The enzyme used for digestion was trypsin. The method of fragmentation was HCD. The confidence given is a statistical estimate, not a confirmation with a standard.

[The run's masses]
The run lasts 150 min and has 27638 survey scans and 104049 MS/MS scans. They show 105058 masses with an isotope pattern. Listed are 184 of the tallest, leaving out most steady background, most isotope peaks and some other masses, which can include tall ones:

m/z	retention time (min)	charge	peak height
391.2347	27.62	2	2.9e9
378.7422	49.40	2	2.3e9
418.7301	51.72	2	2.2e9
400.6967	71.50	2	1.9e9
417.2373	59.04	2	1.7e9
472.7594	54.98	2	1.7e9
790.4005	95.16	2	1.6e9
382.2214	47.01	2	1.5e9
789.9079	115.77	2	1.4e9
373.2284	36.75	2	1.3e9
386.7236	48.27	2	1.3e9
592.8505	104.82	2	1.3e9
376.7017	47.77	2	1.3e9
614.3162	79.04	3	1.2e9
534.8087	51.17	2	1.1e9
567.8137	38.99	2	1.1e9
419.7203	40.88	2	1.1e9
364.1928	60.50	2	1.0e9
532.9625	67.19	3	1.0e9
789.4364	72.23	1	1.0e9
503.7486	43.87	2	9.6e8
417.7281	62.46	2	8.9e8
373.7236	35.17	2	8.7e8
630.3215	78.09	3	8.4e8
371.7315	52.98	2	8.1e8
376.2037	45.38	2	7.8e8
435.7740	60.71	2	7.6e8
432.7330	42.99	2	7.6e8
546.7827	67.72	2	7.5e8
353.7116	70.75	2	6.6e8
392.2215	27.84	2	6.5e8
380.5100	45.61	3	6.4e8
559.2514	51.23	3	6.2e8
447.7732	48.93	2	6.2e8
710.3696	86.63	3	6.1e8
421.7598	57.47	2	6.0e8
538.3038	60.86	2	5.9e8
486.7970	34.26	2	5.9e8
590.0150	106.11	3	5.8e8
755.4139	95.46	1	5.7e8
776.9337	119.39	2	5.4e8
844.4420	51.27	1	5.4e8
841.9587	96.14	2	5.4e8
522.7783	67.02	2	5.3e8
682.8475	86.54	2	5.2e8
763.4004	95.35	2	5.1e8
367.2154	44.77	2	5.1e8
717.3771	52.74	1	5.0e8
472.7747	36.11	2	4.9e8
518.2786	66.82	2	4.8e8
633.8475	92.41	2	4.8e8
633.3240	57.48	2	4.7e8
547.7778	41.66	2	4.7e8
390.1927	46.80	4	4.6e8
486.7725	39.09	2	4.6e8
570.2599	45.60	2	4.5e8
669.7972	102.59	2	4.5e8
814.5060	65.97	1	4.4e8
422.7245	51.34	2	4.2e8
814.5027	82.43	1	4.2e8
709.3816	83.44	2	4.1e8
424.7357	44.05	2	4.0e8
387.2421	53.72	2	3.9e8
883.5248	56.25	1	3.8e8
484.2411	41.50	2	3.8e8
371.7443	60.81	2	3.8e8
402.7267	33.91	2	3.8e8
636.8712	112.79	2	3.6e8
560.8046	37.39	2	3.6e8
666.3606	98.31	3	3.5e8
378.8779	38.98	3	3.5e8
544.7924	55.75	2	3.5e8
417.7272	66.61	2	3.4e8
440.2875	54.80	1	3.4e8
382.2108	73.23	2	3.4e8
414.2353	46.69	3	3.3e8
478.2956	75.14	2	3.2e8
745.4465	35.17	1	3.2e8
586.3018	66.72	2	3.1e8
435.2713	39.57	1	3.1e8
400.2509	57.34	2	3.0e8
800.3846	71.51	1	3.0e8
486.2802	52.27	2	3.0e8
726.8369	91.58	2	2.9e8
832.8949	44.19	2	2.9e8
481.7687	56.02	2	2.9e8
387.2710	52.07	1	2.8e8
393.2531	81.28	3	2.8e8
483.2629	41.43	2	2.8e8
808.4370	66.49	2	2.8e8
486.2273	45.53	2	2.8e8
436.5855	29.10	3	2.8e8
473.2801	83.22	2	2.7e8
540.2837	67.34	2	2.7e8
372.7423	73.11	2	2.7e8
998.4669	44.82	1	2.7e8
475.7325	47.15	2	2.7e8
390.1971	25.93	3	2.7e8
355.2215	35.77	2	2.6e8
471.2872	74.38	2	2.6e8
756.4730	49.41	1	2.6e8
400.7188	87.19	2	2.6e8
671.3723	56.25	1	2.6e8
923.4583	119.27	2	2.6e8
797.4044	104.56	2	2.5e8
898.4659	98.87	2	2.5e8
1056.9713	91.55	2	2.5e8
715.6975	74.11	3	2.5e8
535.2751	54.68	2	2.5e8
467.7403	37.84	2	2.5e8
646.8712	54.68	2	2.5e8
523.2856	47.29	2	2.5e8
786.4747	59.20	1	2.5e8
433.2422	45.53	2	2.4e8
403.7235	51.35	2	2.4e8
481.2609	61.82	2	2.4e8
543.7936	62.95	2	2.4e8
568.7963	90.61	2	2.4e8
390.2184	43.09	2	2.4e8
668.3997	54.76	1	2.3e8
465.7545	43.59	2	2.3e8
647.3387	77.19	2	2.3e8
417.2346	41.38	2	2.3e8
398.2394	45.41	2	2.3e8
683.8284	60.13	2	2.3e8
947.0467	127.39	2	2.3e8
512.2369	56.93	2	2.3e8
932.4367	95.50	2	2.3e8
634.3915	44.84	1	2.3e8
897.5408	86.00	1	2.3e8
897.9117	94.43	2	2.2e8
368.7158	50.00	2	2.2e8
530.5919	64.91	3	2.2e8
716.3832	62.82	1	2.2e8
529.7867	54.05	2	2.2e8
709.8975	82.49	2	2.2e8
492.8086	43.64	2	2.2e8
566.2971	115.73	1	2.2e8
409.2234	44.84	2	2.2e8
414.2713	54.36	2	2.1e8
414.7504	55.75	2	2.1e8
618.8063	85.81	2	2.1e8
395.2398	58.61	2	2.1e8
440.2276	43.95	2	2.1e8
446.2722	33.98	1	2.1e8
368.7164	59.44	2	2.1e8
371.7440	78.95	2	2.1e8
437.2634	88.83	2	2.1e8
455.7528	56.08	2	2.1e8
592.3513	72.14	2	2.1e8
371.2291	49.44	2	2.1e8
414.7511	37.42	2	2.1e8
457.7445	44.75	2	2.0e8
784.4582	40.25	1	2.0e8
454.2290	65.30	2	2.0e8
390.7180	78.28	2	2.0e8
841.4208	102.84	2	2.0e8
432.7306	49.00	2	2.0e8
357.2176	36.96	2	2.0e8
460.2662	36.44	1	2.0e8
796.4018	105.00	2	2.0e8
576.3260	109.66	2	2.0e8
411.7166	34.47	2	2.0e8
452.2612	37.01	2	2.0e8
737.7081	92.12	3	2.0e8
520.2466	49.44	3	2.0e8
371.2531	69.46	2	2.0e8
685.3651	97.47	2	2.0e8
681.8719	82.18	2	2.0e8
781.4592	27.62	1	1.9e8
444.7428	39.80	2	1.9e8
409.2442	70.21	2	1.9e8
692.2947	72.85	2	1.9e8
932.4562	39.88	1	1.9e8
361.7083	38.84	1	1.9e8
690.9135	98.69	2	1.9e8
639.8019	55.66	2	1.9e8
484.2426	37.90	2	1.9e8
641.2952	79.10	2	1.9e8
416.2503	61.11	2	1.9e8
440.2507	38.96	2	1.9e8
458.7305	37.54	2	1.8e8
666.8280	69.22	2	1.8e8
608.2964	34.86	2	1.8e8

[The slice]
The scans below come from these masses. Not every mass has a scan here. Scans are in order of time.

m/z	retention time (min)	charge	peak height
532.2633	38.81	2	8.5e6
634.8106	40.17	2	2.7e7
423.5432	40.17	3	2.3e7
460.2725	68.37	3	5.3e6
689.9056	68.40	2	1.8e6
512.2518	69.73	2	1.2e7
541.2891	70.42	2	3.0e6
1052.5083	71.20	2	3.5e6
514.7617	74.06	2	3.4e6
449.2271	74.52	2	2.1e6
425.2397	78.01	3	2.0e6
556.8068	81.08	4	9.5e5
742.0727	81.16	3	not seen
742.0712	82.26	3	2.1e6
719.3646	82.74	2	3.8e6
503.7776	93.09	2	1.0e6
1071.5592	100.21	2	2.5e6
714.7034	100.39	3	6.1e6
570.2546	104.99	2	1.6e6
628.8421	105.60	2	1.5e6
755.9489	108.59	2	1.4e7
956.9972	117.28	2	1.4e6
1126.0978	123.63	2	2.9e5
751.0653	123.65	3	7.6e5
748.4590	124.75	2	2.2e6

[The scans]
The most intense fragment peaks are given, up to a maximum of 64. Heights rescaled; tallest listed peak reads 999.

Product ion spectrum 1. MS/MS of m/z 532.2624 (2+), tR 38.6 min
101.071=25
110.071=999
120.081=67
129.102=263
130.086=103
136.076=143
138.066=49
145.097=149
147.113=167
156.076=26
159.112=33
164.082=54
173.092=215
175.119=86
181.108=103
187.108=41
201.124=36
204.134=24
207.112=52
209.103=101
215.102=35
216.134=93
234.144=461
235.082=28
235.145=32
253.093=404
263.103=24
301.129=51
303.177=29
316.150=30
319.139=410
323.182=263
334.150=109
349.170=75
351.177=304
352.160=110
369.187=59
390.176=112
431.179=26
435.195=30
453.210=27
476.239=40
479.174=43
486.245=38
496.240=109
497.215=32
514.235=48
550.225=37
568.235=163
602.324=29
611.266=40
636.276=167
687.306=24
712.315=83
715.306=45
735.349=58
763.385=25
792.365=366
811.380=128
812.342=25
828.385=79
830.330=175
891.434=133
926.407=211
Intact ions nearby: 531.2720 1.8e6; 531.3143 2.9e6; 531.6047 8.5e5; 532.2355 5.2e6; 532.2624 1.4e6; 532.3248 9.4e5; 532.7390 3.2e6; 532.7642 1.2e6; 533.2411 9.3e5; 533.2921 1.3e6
Top hit: TAVGVC[+57.0215]ATER
Probability correct: 0.99
Also possible: none close
Peaks accounted for: a2 145.097 | b2 173.092 | y1 175.119 | y5 636.276 | y6 735.349 | y7 792.365 | y8 891.434

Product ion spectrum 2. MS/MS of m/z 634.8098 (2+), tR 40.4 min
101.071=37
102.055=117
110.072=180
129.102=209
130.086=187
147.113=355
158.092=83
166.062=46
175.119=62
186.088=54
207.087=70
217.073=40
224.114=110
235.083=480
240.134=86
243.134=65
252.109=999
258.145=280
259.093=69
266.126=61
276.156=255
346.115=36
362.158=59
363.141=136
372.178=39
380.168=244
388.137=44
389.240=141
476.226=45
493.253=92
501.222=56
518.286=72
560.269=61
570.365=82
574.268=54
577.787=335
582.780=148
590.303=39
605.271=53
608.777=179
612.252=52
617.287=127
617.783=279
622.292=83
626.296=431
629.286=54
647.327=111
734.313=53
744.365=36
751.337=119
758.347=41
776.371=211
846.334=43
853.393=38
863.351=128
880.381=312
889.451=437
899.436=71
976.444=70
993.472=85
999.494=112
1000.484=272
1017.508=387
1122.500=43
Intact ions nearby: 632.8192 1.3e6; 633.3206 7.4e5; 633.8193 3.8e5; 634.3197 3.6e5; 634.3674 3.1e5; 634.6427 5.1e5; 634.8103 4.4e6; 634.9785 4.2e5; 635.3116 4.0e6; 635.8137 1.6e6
Top hit: NHQLEEEIEK
Probability correct: 0.99
Also possible: none close
Peaks accounted for: imm Q 101.071 | imm E 102.055 | imm H 110.072 | y1-H2O 129.102 | y1-NH3 130.086 | y1 147.113 | a2 224.114 | b2-NH3 235.083 | LE internal 243.134 | b2 252.109 | y2-H2O 258.145 | EE internal 259.093 | HQ internal 266.126 | y2 276.156 | b3-H2O 362.158 | b3-NH3 363.141 | LEE internal 372.178 | b3 380.168 | EEE internal 388.137 | y3 389.240 | b4-NH3 476.226 | b4 493.253 | LEEE internal 501.222 | y4 518.286 | y9^2 577.787 | b5-NH3 605.271 | b5 622.292 | p-NH3^2 626.296 | y5 647.327 | b6-NH3 734.313 | b6 751.337 | y6 776.371 | b7-NH3 863.351 | b7 880.381 | y7 889.451 | b8-NH3 976.444 | b8 993.472 | y8-H2O 999.494 | y8-NH3 1000.484 | y8 1017.508 | b9 1122.500

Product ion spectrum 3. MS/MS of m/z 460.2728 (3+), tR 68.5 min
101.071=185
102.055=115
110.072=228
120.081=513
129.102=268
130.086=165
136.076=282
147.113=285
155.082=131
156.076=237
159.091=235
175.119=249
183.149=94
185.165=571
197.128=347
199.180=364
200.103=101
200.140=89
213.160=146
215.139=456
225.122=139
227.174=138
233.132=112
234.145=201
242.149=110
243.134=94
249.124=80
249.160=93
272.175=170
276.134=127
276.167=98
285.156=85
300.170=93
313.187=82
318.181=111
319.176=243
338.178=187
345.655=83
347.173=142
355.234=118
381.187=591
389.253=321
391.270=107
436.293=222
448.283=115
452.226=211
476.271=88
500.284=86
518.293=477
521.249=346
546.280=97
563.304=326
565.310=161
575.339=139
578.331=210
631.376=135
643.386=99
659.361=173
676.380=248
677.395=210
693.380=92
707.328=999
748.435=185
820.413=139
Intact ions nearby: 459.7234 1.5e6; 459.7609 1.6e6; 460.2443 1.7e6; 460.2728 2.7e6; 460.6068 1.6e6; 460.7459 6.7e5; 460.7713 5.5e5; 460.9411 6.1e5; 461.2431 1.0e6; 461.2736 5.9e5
Top hit: KPPLPTNIEITR
Probability correct: 0.90
Also possible: none close
Peaks accounted for: imm E 102.055 | y1 175.119 | y2 276.167 | y3 389.253 | b4 436.293 | y4-H2O 500.284 | y4 518.293 | y5 631.376 | b7 748.435

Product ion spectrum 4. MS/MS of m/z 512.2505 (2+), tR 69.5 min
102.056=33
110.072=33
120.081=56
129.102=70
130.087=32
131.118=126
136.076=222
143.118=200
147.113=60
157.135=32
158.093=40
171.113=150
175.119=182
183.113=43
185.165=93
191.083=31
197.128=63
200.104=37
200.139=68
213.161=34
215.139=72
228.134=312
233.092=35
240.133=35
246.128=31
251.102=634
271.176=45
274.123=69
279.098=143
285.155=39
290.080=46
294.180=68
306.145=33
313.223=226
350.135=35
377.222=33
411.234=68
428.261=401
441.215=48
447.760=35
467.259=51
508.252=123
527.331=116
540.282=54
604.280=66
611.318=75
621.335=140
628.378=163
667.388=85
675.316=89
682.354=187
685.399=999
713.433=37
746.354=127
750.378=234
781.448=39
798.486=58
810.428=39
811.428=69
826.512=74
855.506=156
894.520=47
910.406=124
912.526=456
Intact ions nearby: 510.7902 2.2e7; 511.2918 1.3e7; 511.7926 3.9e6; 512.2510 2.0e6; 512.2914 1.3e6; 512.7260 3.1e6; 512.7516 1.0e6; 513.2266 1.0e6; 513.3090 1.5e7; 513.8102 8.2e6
Top hit: LC[+57.0215]ELGFER
Probability correct: 0.90
Also possible: none close
Peaks accounted for: imm E 102.056 | imm F 120.081 | y1-NH3 158.093 | y1 175.119 | a2 246.128 | b2 274.123 | y4 508.252 | y5 621.335 | y6 750.378 | y7 910.406

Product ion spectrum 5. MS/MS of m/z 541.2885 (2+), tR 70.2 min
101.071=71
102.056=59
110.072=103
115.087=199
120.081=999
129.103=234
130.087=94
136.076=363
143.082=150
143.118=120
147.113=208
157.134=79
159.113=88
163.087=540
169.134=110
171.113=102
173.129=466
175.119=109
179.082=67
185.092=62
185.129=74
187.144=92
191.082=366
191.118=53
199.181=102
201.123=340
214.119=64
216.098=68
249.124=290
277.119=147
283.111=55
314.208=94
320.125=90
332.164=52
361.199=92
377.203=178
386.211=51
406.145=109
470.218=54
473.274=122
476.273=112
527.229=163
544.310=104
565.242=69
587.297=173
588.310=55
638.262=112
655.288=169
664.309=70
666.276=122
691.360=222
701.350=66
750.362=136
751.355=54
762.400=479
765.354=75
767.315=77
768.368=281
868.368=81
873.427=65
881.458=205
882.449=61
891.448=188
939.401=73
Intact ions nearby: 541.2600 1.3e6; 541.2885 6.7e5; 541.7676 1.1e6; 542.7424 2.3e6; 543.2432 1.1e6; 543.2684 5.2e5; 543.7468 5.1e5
Top hit: SLLLQGC[+57.0215]YK
Probability correct: 0.99
Also possible: none close
Peaks accounted for: imm Q 101.071 | y1-H2O 129.103 | y1-NH3 130.087 | imm Y 136.076 | y1 147.113 | a2 173.129 | b2 201.123 | b3 314.208 | y4 527.229 | y5-NH3 638.262 | y5 655.288 | y6 768.368 | y7 881.458

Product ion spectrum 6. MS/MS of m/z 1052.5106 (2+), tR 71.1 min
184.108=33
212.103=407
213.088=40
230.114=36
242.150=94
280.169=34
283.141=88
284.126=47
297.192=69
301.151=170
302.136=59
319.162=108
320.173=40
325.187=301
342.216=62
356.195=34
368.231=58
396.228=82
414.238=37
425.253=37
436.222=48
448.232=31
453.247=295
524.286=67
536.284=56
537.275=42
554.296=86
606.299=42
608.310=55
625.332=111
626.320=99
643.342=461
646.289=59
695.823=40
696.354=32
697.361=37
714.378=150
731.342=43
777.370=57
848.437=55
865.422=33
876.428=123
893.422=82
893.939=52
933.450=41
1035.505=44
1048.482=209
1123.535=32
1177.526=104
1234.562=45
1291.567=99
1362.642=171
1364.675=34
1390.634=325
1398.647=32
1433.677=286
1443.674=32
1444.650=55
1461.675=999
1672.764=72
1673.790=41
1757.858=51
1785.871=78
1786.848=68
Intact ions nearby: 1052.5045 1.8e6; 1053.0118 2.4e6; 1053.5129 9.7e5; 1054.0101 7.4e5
Top hit: RYGASAGNVGDEGGVAPNIQTA
Probability correct: 0.99
Also possible: none close
Peaks accounted for: PN-CO internal 184.108 | PN internal 212.103 | QT internal 230.114 | IQ internal 242.150 | APN internal 283.141 | y3-H2O 301.151 | y3-NH3 302.136 | y3 319.162 | b2 320.173 | PNI internal 325.187 | NIQ internal 356.195 | APNI internal 396.228 | y4-H2O 414.238 | b4 448.232 | PNIQ internal 453.247 | PNIQT internal 554.296 | b6 606.299 | y6-H2O 625.332 | y6-NH3 626.320 | y6 643.342 | b14^2 646.289 | b15^2 695.823 | y7-NH3 697.361 | y7 714.378 | b16^2 731.342 | b8 777.370 | a9 848.437 | b9 876.428 | b19^2 893.422 | b10 933.450 | b11 1048.482 | b12 1177.526 | b13 1234.562 | b14 1291.567 | a15 1362.642 | b15 1390.634 | a16 1433.677 | b16-H2O 1443.674 | b16-NH3 1444.650 | b16 1461.675 | b18 1672.764 | a19 1757.858 | b19 1785.871

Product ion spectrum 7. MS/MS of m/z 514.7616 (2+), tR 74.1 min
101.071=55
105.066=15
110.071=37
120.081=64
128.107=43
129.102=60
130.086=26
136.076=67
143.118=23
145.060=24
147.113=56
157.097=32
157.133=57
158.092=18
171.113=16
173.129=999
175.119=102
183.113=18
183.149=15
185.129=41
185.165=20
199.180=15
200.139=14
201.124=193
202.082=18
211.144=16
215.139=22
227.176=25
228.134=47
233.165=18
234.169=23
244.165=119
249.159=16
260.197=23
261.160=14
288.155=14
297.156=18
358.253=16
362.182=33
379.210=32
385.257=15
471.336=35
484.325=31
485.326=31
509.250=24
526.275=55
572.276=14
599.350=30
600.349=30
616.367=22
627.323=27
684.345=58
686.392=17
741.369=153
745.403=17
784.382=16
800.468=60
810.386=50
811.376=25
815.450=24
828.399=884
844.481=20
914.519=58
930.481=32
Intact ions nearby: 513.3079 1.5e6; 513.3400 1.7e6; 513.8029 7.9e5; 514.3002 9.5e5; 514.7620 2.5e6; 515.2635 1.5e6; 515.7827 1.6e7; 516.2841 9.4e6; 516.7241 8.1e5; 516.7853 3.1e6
Top hit: SISGGTFGFR
Probability correct: 0.99
Also possible: none close
Peaks accounted for: imm F 120.081 | SG internal 145.060 | y1-NH3 158.092 | a2 173.129 | y1 175.119 | b2-H2O 183.113 | b2 201.124 | SGG internal 202.082 | b3 288.155 | y3-NH3 362.182 | y3 379.210 | y4-NH3 509.250 | y4 526.275 | y5 627.323 | y6 684.345 | y7 741.369 | y8-H2O 810.386 | y8-NH3 811.376 | y8 828.399

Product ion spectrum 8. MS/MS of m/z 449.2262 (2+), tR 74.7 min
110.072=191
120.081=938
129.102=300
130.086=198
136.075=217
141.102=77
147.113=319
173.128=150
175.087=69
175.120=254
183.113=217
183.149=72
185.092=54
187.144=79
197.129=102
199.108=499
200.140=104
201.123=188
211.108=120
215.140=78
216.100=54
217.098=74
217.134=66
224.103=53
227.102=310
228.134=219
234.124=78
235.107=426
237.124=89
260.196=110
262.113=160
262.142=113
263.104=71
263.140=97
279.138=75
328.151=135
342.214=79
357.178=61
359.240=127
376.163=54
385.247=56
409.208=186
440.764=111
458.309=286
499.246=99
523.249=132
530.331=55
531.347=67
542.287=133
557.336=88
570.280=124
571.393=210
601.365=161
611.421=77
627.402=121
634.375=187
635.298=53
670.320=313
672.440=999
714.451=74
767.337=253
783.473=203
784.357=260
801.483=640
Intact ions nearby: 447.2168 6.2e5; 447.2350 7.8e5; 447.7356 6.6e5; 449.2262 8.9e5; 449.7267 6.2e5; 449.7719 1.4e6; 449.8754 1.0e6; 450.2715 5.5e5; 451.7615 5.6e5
Top hit: LNFNFDK
Probability correct: 0.99
Also possible: none close
Peaks accounted for: imm F 120.081 | y1-H2O 129.102 | y1-NH3 130.086 | y1 147.113 | a2 200.140 | b2-NH3 211.108 | b2 228.134 | y2 262.142 | NFN internal 376.163 | y3 409.208 | y4 523.249 | y5 670.320 | y6-NH3 767.337 | y6 784.357

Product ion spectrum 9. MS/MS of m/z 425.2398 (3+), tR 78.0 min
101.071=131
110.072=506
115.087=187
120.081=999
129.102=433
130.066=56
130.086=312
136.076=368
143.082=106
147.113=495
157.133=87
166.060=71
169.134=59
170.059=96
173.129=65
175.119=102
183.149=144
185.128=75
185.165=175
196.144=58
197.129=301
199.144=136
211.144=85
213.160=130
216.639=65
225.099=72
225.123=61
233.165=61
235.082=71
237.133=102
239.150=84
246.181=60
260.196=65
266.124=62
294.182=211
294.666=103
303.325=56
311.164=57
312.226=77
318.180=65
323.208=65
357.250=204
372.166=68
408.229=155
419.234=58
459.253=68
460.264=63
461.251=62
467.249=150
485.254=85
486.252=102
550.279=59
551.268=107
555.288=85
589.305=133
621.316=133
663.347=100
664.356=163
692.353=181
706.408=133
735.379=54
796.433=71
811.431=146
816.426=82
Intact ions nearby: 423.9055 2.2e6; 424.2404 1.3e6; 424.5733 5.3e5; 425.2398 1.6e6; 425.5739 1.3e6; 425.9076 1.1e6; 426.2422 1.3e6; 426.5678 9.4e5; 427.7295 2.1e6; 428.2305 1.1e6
Top hit: QLVHQLNFFK
Probability correct: 0.99
Also possible: none close
Peaks accounted for: a1 101.071 | imm H 110.072 | imm F 120.081 | y1-H2O 129.102 | y1-NH3 130.086 | y1 147.113 | LV-CO internal 185.165 | LV internal 213.160 | b2-NH3 225.123 | VH internal 237.133 | HQ internal 266.124 | y2 294.182 | b5-H2O^2 294.666 | b3-H2O 323.208 | b7-H2O^2 408.229 | p-H2O^3 419.234 | b4-H2O 460.264 | b4-NH3 461.251 | y7^2 467.249 | y4 555.288 | b5-NH3 589.305 | y6 796.433 | b7-NH3 816.426

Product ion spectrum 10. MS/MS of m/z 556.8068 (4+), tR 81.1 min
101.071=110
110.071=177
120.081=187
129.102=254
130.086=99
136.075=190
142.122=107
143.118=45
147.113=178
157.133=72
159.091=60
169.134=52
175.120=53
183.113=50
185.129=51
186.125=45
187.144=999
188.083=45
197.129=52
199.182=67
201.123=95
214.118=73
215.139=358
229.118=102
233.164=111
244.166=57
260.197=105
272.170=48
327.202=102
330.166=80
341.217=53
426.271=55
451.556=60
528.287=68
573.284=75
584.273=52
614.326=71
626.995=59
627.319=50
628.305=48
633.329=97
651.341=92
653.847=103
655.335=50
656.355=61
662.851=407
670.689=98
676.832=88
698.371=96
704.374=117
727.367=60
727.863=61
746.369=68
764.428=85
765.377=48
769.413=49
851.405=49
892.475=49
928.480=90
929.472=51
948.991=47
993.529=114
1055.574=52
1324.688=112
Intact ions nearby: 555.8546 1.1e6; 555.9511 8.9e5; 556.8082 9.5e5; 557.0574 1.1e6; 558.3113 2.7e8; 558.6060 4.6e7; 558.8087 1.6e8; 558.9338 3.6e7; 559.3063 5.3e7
Top hit: ITLDTDKLPPHTQIFQAGTK
Probability correct: 0.99
Also possible: none close
Peaks accounted for: imm Q 101.071 | imm H 110.071 | imm F 120.081 | y1-H2O 129.102 | y1-NH3 130.086 | y1 147.113 | a2 187.144 | b2-H2O 197.129 | LD-CO internal 201.123 | b2 215.139 | LD internal 229.118 | TLD internal 330.166 | y11^2 614.326 | y6-H2O 633.329 | y6 651.341 | y12-H2O^2 653.847 | y12^2 662.851 | y18^3 670.689 | y19^3 704.374 | y7 764.428 | b7-H2O 769.413 | y8 892.475 | y17^2 948.991 | y9 993.529 | y12 1324.688

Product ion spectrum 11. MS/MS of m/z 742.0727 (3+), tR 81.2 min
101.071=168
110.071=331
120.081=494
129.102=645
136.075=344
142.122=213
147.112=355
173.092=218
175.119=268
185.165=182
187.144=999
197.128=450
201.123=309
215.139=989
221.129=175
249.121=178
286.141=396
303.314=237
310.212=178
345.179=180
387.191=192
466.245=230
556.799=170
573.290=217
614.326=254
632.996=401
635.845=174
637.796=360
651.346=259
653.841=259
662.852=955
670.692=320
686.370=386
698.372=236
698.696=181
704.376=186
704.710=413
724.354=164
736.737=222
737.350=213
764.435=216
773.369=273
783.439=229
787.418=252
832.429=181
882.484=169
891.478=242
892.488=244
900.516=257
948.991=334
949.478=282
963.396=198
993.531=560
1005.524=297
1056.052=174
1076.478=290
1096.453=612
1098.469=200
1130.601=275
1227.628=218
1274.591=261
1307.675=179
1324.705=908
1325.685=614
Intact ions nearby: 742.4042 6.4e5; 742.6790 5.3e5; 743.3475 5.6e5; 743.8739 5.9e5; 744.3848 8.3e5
Same neutral mass as scan 10, in a different charge state and at about the same time. Recurring here: scan 10's y8, y9, y11^2, y12, y12^2, y17^2, y18^3 and y19^3.
Top hit: ITLDTDKLPPHTQIFQAGTK
Probability correct: 0.99
Also possible: none close
Peaks accounted for: imm Q 101.071 | imm H 110.071 | imm F 120.081 | y1-H2O 129.102 | y1 147.112 | a2 187.144 | b2-H2O 197.128 | b2 215.139 | b3-H2O 310.212 | y10-H2O^2 556.799 | y11^2 614.326 | y17^3 632.996 | y6 651.346 | y12-H2O^2 653.841 | y12^2 662.852 | y18^3 670.692 | y19^3 704.376 | y19^3 iso1 704.710 | y7 764.435 | y14^2 783.439 | b7 787.418 | y15-NH3^2 832.429 | b8-H2O 882.484 | y16^2 891.478 | y8 892.488 | b8 900.516 | y17^2 948.991 | y9 993.531 | y18^2 1005.524 | y19^2 1056.052 | y10 1130.601 | y11 1227.628 | y12-NH3 1307.675 | y12 1324.705

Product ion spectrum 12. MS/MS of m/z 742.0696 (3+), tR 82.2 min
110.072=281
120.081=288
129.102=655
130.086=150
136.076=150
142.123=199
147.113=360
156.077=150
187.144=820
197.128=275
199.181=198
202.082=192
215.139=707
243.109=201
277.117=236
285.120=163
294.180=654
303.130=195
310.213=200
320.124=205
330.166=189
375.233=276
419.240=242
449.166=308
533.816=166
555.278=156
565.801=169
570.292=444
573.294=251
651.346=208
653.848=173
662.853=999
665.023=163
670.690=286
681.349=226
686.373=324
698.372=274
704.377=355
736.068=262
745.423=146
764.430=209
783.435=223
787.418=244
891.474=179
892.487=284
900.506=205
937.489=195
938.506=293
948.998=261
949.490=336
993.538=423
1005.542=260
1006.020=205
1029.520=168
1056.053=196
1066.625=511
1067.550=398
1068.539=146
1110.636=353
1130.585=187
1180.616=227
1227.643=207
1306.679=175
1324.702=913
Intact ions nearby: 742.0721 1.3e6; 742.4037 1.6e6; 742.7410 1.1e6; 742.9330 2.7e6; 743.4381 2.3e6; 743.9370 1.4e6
The same precursor as scan 11. Shared peaks include scan 11's y12^2, y14^2, y16^2, y17^2, y18^2, y18^3, y19^2 and y19^3.
Top hit: ITLDTDKLPPHTQIFQAGTK
Probability correct: 0.99
Also possible: none close
Peaks accounted for: imm H 110.072 | imm F 120.081 | y1-H2O 129.102 | y1-NH3 130.086 | y1 147.113 | a2 187.144 | b2-H2O 197.128 | b2 215.139 | b3-H2O 310.213 | TLD internal 330.166 | y10^2 565.801 | y6 651.346 | y12-H2O^2 653.848 | y12^2 662.853 | y18^3 670.690 | y19^3 704.377 | p-H2O^3 736.068 | y7 764.430 | y14^2 783.435 | b7 787.418 | y16^2 891.474 | y8 892.487 | b8 900.506 | y17^2 948.998 | y9 993.538 | y18^2 1005.542 | y19^2 1056.053 | y10 1130.585 | y11 1227.643 | y12-H2O 1306.679 | y12 1324.702

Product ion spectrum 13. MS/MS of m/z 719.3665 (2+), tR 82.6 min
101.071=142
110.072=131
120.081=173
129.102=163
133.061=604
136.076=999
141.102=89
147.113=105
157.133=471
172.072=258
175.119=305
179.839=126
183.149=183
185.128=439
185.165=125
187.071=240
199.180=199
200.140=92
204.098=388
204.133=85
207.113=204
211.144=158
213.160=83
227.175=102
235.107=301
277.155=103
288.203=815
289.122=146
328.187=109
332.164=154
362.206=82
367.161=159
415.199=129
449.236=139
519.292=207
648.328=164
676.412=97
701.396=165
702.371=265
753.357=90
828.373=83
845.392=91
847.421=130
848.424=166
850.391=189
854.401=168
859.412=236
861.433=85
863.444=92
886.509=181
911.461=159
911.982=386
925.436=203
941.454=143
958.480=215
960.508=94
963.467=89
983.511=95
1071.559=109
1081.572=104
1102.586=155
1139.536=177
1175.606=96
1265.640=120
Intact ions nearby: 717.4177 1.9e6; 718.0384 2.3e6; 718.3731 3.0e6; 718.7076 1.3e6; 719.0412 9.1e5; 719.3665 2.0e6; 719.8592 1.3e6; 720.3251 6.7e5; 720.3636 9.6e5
Top hit: VLDFISNSEATGGK
Probability correct: 0.90
Also possible: none close
Peaks accounted for: imm F 120.081 | y1-H2O 129.102 | y1 147.113 | a2 185.165 | y2 204.133 | b2 213.160 | b3 328.187 | y4 362.206 | y9 850.391 | y10 963.467

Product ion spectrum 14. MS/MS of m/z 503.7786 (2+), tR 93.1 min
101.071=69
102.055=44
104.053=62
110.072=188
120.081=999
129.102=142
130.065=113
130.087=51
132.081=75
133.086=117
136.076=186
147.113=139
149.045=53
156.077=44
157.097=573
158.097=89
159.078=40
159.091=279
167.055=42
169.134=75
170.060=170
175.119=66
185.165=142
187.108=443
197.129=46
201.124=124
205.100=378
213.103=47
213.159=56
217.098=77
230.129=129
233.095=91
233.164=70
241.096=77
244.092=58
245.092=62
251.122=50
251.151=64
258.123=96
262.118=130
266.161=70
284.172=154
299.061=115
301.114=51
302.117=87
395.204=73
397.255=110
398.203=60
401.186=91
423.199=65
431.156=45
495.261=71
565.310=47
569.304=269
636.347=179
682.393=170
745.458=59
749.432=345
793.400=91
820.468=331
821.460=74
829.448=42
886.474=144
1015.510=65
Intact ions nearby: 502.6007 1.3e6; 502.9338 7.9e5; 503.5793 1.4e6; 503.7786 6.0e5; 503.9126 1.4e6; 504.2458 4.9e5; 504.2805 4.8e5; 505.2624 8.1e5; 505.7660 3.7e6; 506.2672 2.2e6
Top hit: not identified

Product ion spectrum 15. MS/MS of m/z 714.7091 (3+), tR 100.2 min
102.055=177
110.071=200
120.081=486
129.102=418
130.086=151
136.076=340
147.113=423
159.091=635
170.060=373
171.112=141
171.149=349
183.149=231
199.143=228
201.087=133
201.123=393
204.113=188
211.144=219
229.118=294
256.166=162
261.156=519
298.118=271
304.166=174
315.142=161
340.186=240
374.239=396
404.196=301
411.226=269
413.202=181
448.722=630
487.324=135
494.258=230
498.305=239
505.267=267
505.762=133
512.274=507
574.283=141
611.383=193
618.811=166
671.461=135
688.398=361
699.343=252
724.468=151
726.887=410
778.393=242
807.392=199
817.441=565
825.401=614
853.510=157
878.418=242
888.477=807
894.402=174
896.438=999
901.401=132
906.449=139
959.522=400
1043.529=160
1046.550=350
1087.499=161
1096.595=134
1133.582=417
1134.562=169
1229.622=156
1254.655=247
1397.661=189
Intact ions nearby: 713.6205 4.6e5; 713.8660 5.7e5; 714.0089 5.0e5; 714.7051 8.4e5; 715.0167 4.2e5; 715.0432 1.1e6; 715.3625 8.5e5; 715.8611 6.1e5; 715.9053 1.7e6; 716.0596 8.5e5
Top hit: PLEATPSEALSSAAESNILNK
Probability correct: 0.90
Also possible: none close
Peaks accounted for: imm E 102.055 | y1-H2O 129.102 | y1-NH3 130.086 | y1 147.113 | a2 183.149 | EA internal 201.087 | LS internal 201.123 | b2 211.144 | y2 261.156 | b3 340.186 | y3 374.239 | b4 411.226 | y4 487.324 | b5-H2O 494.258 | b5 512.274 | y6 688.398 | b8-H2O 807.392 | y7 817.441 | b8 825.401 | b9-H2O 878.418 | y8 888.477 | b9 896.438 | y9 959.522 | y10 1046.550 | y11 1133.582 | y12-NH3 1229.622

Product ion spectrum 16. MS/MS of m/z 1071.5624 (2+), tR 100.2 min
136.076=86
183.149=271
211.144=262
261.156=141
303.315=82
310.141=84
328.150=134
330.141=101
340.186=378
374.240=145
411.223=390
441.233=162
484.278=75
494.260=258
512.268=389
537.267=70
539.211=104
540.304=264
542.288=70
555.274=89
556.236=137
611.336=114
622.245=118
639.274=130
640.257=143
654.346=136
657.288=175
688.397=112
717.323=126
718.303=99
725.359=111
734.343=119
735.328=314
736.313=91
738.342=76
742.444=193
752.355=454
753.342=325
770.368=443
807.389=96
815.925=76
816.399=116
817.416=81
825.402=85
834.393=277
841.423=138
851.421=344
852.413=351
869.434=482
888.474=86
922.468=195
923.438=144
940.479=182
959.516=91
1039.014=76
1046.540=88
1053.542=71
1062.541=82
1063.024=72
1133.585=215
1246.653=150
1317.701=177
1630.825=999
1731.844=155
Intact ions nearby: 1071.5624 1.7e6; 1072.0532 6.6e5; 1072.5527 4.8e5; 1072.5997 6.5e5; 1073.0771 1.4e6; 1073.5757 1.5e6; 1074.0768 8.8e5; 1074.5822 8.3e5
Same neutral mass as scan 15, in a different charge state and at about the same time. Shared peaks include that scan's b8, y2, y3, y6, y8, y9, y10 and y11.
Top hit: PLEATPSEALSSAAESNILNK
Probability correct: 0.90
Also possible: none close
Peaks accounted for: a2 183.149 | b2 211.144 | y2 261.156 | b3 340.186 | y3 374.240 | b4 411.223 | a5 484.278 | b5-H2O 494.260 | b5 512.268 | y6 688.397 | b8-H2O 807.389 | y16^2 815.925 | b8 825.402 | y8 888.474 | y9 959.516 | y10 1046.540 | p-H2O^2 1062.541 | p-NH3^2 1063.024 | y11 1133.585 | y12 1246.653 | y13 1317.701 | y16 1630.825 | y17 1731.844

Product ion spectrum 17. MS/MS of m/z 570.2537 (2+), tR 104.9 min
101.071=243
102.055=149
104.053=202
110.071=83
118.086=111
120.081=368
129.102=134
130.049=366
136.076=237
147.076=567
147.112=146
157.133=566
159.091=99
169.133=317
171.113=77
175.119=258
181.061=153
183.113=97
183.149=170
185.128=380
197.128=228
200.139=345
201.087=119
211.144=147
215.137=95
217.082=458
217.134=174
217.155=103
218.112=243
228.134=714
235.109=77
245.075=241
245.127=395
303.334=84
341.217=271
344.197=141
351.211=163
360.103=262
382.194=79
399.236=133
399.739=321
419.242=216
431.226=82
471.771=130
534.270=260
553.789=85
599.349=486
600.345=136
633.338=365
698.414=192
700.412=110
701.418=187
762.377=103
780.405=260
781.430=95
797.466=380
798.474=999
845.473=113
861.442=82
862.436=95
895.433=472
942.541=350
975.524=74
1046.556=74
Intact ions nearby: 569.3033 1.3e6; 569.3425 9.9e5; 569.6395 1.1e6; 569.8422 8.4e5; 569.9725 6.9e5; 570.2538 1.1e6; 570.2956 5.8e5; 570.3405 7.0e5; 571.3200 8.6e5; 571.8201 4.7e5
Top hit: DEDFVDLMR
Probability correct: 0.99
Also possible: none close
Peaks accounted for: imm E 102.055 | imm M 104.053 | imm F 120.081 | y1 175.119 | a2 217.082 | b2 245.075 | b3 360.103 | y6-NH3^2 382.194 | y3 419.242 | y4 534.270 | y5 633.338 | y6 780.405 | y7 895.433

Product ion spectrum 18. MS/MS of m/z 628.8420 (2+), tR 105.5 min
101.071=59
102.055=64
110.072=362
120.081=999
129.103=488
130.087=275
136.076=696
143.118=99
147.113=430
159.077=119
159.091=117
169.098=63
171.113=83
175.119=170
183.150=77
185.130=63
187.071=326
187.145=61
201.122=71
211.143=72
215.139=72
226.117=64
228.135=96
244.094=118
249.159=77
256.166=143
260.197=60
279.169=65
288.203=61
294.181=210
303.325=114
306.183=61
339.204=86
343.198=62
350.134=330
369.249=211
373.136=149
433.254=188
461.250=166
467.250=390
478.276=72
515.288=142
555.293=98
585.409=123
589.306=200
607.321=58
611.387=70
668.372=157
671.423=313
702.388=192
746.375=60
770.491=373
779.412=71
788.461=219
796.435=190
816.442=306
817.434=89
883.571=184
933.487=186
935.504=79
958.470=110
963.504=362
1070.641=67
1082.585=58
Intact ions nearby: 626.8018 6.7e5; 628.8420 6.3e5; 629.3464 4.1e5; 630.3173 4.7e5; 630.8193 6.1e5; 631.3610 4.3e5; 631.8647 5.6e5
Relative to scan 9, the neutral mass is about 17.03 Da lighter. Recurring here: scan 9's y1, y2, y4, y6 and y7^2.
Top hit: [-17.0265]-QLVHQLNFFK
Probability correct: 0.99
Also possible: none close
Peaks accounted for: imm Q 101.071 | imm H 110.072 | imm F 120.081 | y1-H2O 129.103 | y1-NH3 130.087 | y1 147.113 | LN internal 228.135 | y2 294.181 | b3-H2O 306.183 | a4 433.254 | b4 461.250 | y7^2 467.250 | LVHQ internal 478.276 | y4 555.293 | b5 589.306 | y5 668.372 | b6 702.388 | y6-NH3 779.412 | y6 796.435 | b7 816.442 | y7 933.487 | a8 935.504 | b8 963.504

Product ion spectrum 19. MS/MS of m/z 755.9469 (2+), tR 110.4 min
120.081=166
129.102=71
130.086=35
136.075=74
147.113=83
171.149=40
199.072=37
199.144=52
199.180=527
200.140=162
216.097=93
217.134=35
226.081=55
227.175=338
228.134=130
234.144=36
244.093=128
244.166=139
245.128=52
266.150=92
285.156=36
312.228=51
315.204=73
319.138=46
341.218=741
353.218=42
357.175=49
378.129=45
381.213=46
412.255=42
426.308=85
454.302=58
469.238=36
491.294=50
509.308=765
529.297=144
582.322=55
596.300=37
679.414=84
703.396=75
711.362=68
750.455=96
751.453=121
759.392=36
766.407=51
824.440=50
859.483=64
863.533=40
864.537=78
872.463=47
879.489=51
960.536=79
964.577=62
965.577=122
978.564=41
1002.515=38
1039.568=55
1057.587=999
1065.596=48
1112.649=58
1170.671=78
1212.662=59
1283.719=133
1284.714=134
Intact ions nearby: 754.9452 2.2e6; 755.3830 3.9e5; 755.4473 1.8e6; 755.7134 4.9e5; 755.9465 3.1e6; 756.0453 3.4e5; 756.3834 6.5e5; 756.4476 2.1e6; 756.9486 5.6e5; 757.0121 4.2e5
Top hit: LLNLPTGVNLELSK
Probability correct: 0.99
Also possible: none close
Peaks accounted for: y1-H2O 129.102 | y1-NH3 130.086 | y1 147.113 | a2 199.180 | LN-CO internal 200.140 | b2 227.175 | LN internal 228.134 | y2 234.144 | b3 341.218 | NLE internal 357.175 | a4 426.308 | b4 454.302 | PTGVN internal 469.238 | y10^2 529.297 | PTGVNL internal 582.322 | y6 703.396 | y8 859.483 | y9 960.536 | y10-H2O 1039.568 | y10 1057.587 | y11 1170.671 | y12 1284.714

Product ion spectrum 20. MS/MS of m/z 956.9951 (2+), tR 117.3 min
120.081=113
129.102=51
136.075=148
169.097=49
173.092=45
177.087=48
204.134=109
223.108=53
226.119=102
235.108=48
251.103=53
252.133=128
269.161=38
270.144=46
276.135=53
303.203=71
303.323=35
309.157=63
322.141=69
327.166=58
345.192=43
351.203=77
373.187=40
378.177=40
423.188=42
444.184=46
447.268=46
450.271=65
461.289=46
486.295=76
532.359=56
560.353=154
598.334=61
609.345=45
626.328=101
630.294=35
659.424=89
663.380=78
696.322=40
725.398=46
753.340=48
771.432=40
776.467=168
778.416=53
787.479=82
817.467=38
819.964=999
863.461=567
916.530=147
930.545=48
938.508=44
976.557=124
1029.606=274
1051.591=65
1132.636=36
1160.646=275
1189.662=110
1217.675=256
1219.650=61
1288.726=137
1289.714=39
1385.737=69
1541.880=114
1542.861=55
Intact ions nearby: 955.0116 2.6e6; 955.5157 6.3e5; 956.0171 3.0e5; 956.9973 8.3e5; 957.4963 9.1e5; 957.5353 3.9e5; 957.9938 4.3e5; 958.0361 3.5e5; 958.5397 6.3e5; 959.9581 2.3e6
Top hit: VPIHIVQELMGPATSYAS
Probability correct: 0.99
Also possible: none close
Peaks accounted for: imm Y 136.075 | y2 177.087 | GPA internal 226.119 | PAT-H2O internal 252.133 | PAT internal 270.144 | y3-H2O 322.141 | GPAT internal 327.166 | ATSY internal 423.188 | b4 447.268 | PIHI internal 461.289 | a5 532.359 | b5 560.353 | b11^2 609.345 | b6 659.424 | y7 696.322 | y8 753.340 | b15-H2O^2 778.416 | b7 787.479 | b8 916.530 | b9 1029.606 | b10 1160.646 | b11 1217.675 | b13 1385.737

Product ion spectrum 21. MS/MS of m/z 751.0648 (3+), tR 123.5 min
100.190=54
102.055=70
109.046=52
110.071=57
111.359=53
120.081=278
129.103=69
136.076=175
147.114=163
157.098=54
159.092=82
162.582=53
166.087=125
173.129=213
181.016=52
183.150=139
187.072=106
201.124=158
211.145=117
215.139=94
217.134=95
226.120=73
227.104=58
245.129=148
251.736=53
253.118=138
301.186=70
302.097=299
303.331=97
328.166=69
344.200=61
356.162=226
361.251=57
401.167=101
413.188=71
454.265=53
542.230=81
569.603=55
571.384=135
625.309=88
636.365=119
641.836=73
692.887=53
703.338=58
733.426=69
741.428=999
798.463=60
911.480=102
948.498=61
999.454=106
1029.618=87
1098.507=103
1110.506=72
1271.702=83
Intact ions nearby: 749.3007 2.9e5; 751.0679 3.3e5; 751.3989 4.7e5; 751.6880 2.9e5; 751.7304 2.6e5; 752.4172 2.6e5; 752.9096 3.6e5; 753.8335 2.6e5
Top hit: C[+39.9949]LVGEDIPLNQGC[+57.0215]LKPLTIK
Probability correct: 0.40
Also possible: none close
Peaks accounted for: imm E 102.055 | y1-H2O 129.103 | y1 147.114 | GED internal 302.097 | b3 356.162 | y3 361.251 | VGED internal 401.167 | b4 413.188 | b5 542.230 | y5 571.384 | y11^2 636.365 | y13^2 741.428 | y9 1029.618

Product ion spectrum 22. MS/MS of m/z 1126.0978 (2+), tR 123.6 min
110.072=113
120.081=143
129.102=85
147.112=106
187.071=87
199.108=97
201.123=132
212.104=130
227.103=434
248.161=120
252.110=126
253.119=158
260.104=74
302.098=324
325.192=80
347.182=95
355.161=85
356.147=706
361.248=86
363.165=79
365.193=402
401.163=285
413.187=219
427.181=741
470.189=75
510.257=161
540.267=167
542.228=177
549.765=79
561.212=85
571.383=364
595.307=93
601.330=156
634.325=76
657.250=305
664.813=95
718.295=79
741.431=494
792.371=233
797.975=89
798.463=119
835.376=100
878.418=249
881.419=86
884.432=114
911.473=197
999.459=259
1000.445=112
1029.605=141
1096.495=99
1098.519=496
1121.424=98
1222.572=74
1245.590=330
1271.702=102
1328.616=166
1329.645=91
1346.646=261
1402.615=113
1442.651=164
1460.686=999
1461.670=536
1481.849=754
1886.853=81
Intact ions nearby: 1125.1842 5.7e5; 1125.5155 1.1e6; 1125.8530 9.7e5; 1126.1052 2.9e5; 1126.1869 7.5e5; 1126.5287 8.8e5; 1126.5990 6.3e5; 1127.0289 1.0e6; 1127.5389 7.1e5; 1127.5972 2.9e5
Top hit: C[+39.9949]LVGEDIPLNQGC[+57.0215]LKPLTIK
Probability correct: 0.35
Also possible: none close
Peaks accounted for: y1-H2O 129.102 | y1 147.112 | GED internal 302.098 | y3 361.248 | VGED internal 401.163 | b4 413.187 | b5 542.228 | y5 571.383 | b6 657.250 | y13^2 741.431 | y14^2 797.975 | y9 1029.605 | b11 1222.572 | y11 1271.702 | y13 1481.849

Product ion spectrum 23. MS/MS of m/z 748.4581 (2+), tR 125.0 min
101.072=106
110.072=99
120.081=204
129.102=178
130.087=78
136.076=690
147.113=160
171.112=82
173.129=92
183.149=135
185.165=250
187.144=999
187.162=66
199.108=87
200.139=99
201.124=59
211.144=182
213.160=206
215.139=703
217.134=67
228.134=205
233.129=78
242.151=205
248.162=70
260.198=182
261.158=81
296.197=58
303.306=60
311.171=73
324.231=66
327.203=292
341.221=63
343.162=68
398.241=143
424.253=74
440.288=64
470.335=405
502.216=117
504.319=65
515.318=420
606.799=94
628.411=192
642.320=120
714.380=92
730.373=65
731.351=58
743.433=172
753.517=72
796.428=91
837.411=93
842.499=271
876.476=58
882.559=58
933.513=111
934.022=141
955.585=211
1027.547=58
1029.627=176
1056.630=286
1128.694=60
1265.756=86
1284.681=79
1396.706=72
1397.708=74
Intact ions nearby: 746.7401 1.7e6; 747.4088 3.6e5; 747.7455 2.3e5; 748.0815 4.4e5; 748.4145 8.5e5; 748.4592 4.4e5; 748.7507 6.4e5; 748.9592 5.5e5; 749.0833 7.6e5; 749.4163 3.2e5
Top hit: VLNLTLVDLPGITK
Probability correct: 0.65
Also possible: VLNLTLVDLPGLTK [0.30]
Leucine and isoleucine cannot be told apart here.
Peaks accounted for (first sequence): y1-H2O 129.102 | y1-NH3 130.087 | y1 147.113 | a2 185.165 | b2 213.160 | y2 248.162 | b3 327.203 | LNL internal 341.221 | b4 440.288 | y5 515.318 | y7 743.433 | y8 842.499 | y9 955.585 | y10 1056.630 | y12-H2O 1265.756

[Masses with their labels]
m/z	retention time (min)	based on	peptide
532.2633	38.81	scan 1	TAVGVC[+57.0215]ATER
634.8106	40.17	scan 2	NHQLEEEIEK
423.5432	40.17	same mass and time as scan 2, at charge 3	NHQLEEEIEK
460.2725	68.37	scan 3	KPPLPTNIEITR
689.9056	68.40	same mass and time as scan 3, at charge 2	KPPLPTNIEITR
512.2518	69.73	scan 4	LC[+57.0215]ELGFER
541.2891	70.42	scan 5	SLLLQGC[+57.0215]YK
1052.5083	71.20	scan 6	RYGASAGNVGDEGGVAPNIQTA
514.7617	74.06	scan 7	SISGGTFGFR
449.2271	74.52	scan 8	LNFNFDK
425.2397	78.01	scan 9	QLVHQLNFFK
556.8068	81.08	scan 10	ITLDTDKLPPHTQIFQAGTK
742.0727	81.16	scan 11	ITLDTDKLPPHTQIFQAGTK
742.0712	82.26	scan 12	ITLDTDKLPPHTQIFQAGTK
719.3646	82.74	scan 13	VLDFISNSEATGGK
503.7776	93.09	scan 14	unknown
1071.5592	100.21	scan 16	PLEATPSEALSSAAESNILNK
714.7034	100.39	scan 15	PLEATPSEALSSAAESNILNK
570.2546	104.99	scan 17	DEDFVDLMR
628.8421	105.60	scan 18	[-17.0265]-QLVHQLNFFK
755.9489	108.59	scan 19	LLNLPTGVNLELSK
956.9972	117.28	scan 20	VPIHIVQELMGPATSYAS
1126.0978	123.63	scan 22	C[+39.9949]LVGEDIPLNQGC[+57.0215]LKPLTIK (only a guess)
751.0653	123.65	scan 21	C[+39.9949]LVGEDIPLNQGC[+57.0215]LKPLTIK (only a guess)
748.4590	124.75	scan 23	VLNLTLVDLPGITK (I or L uncertain)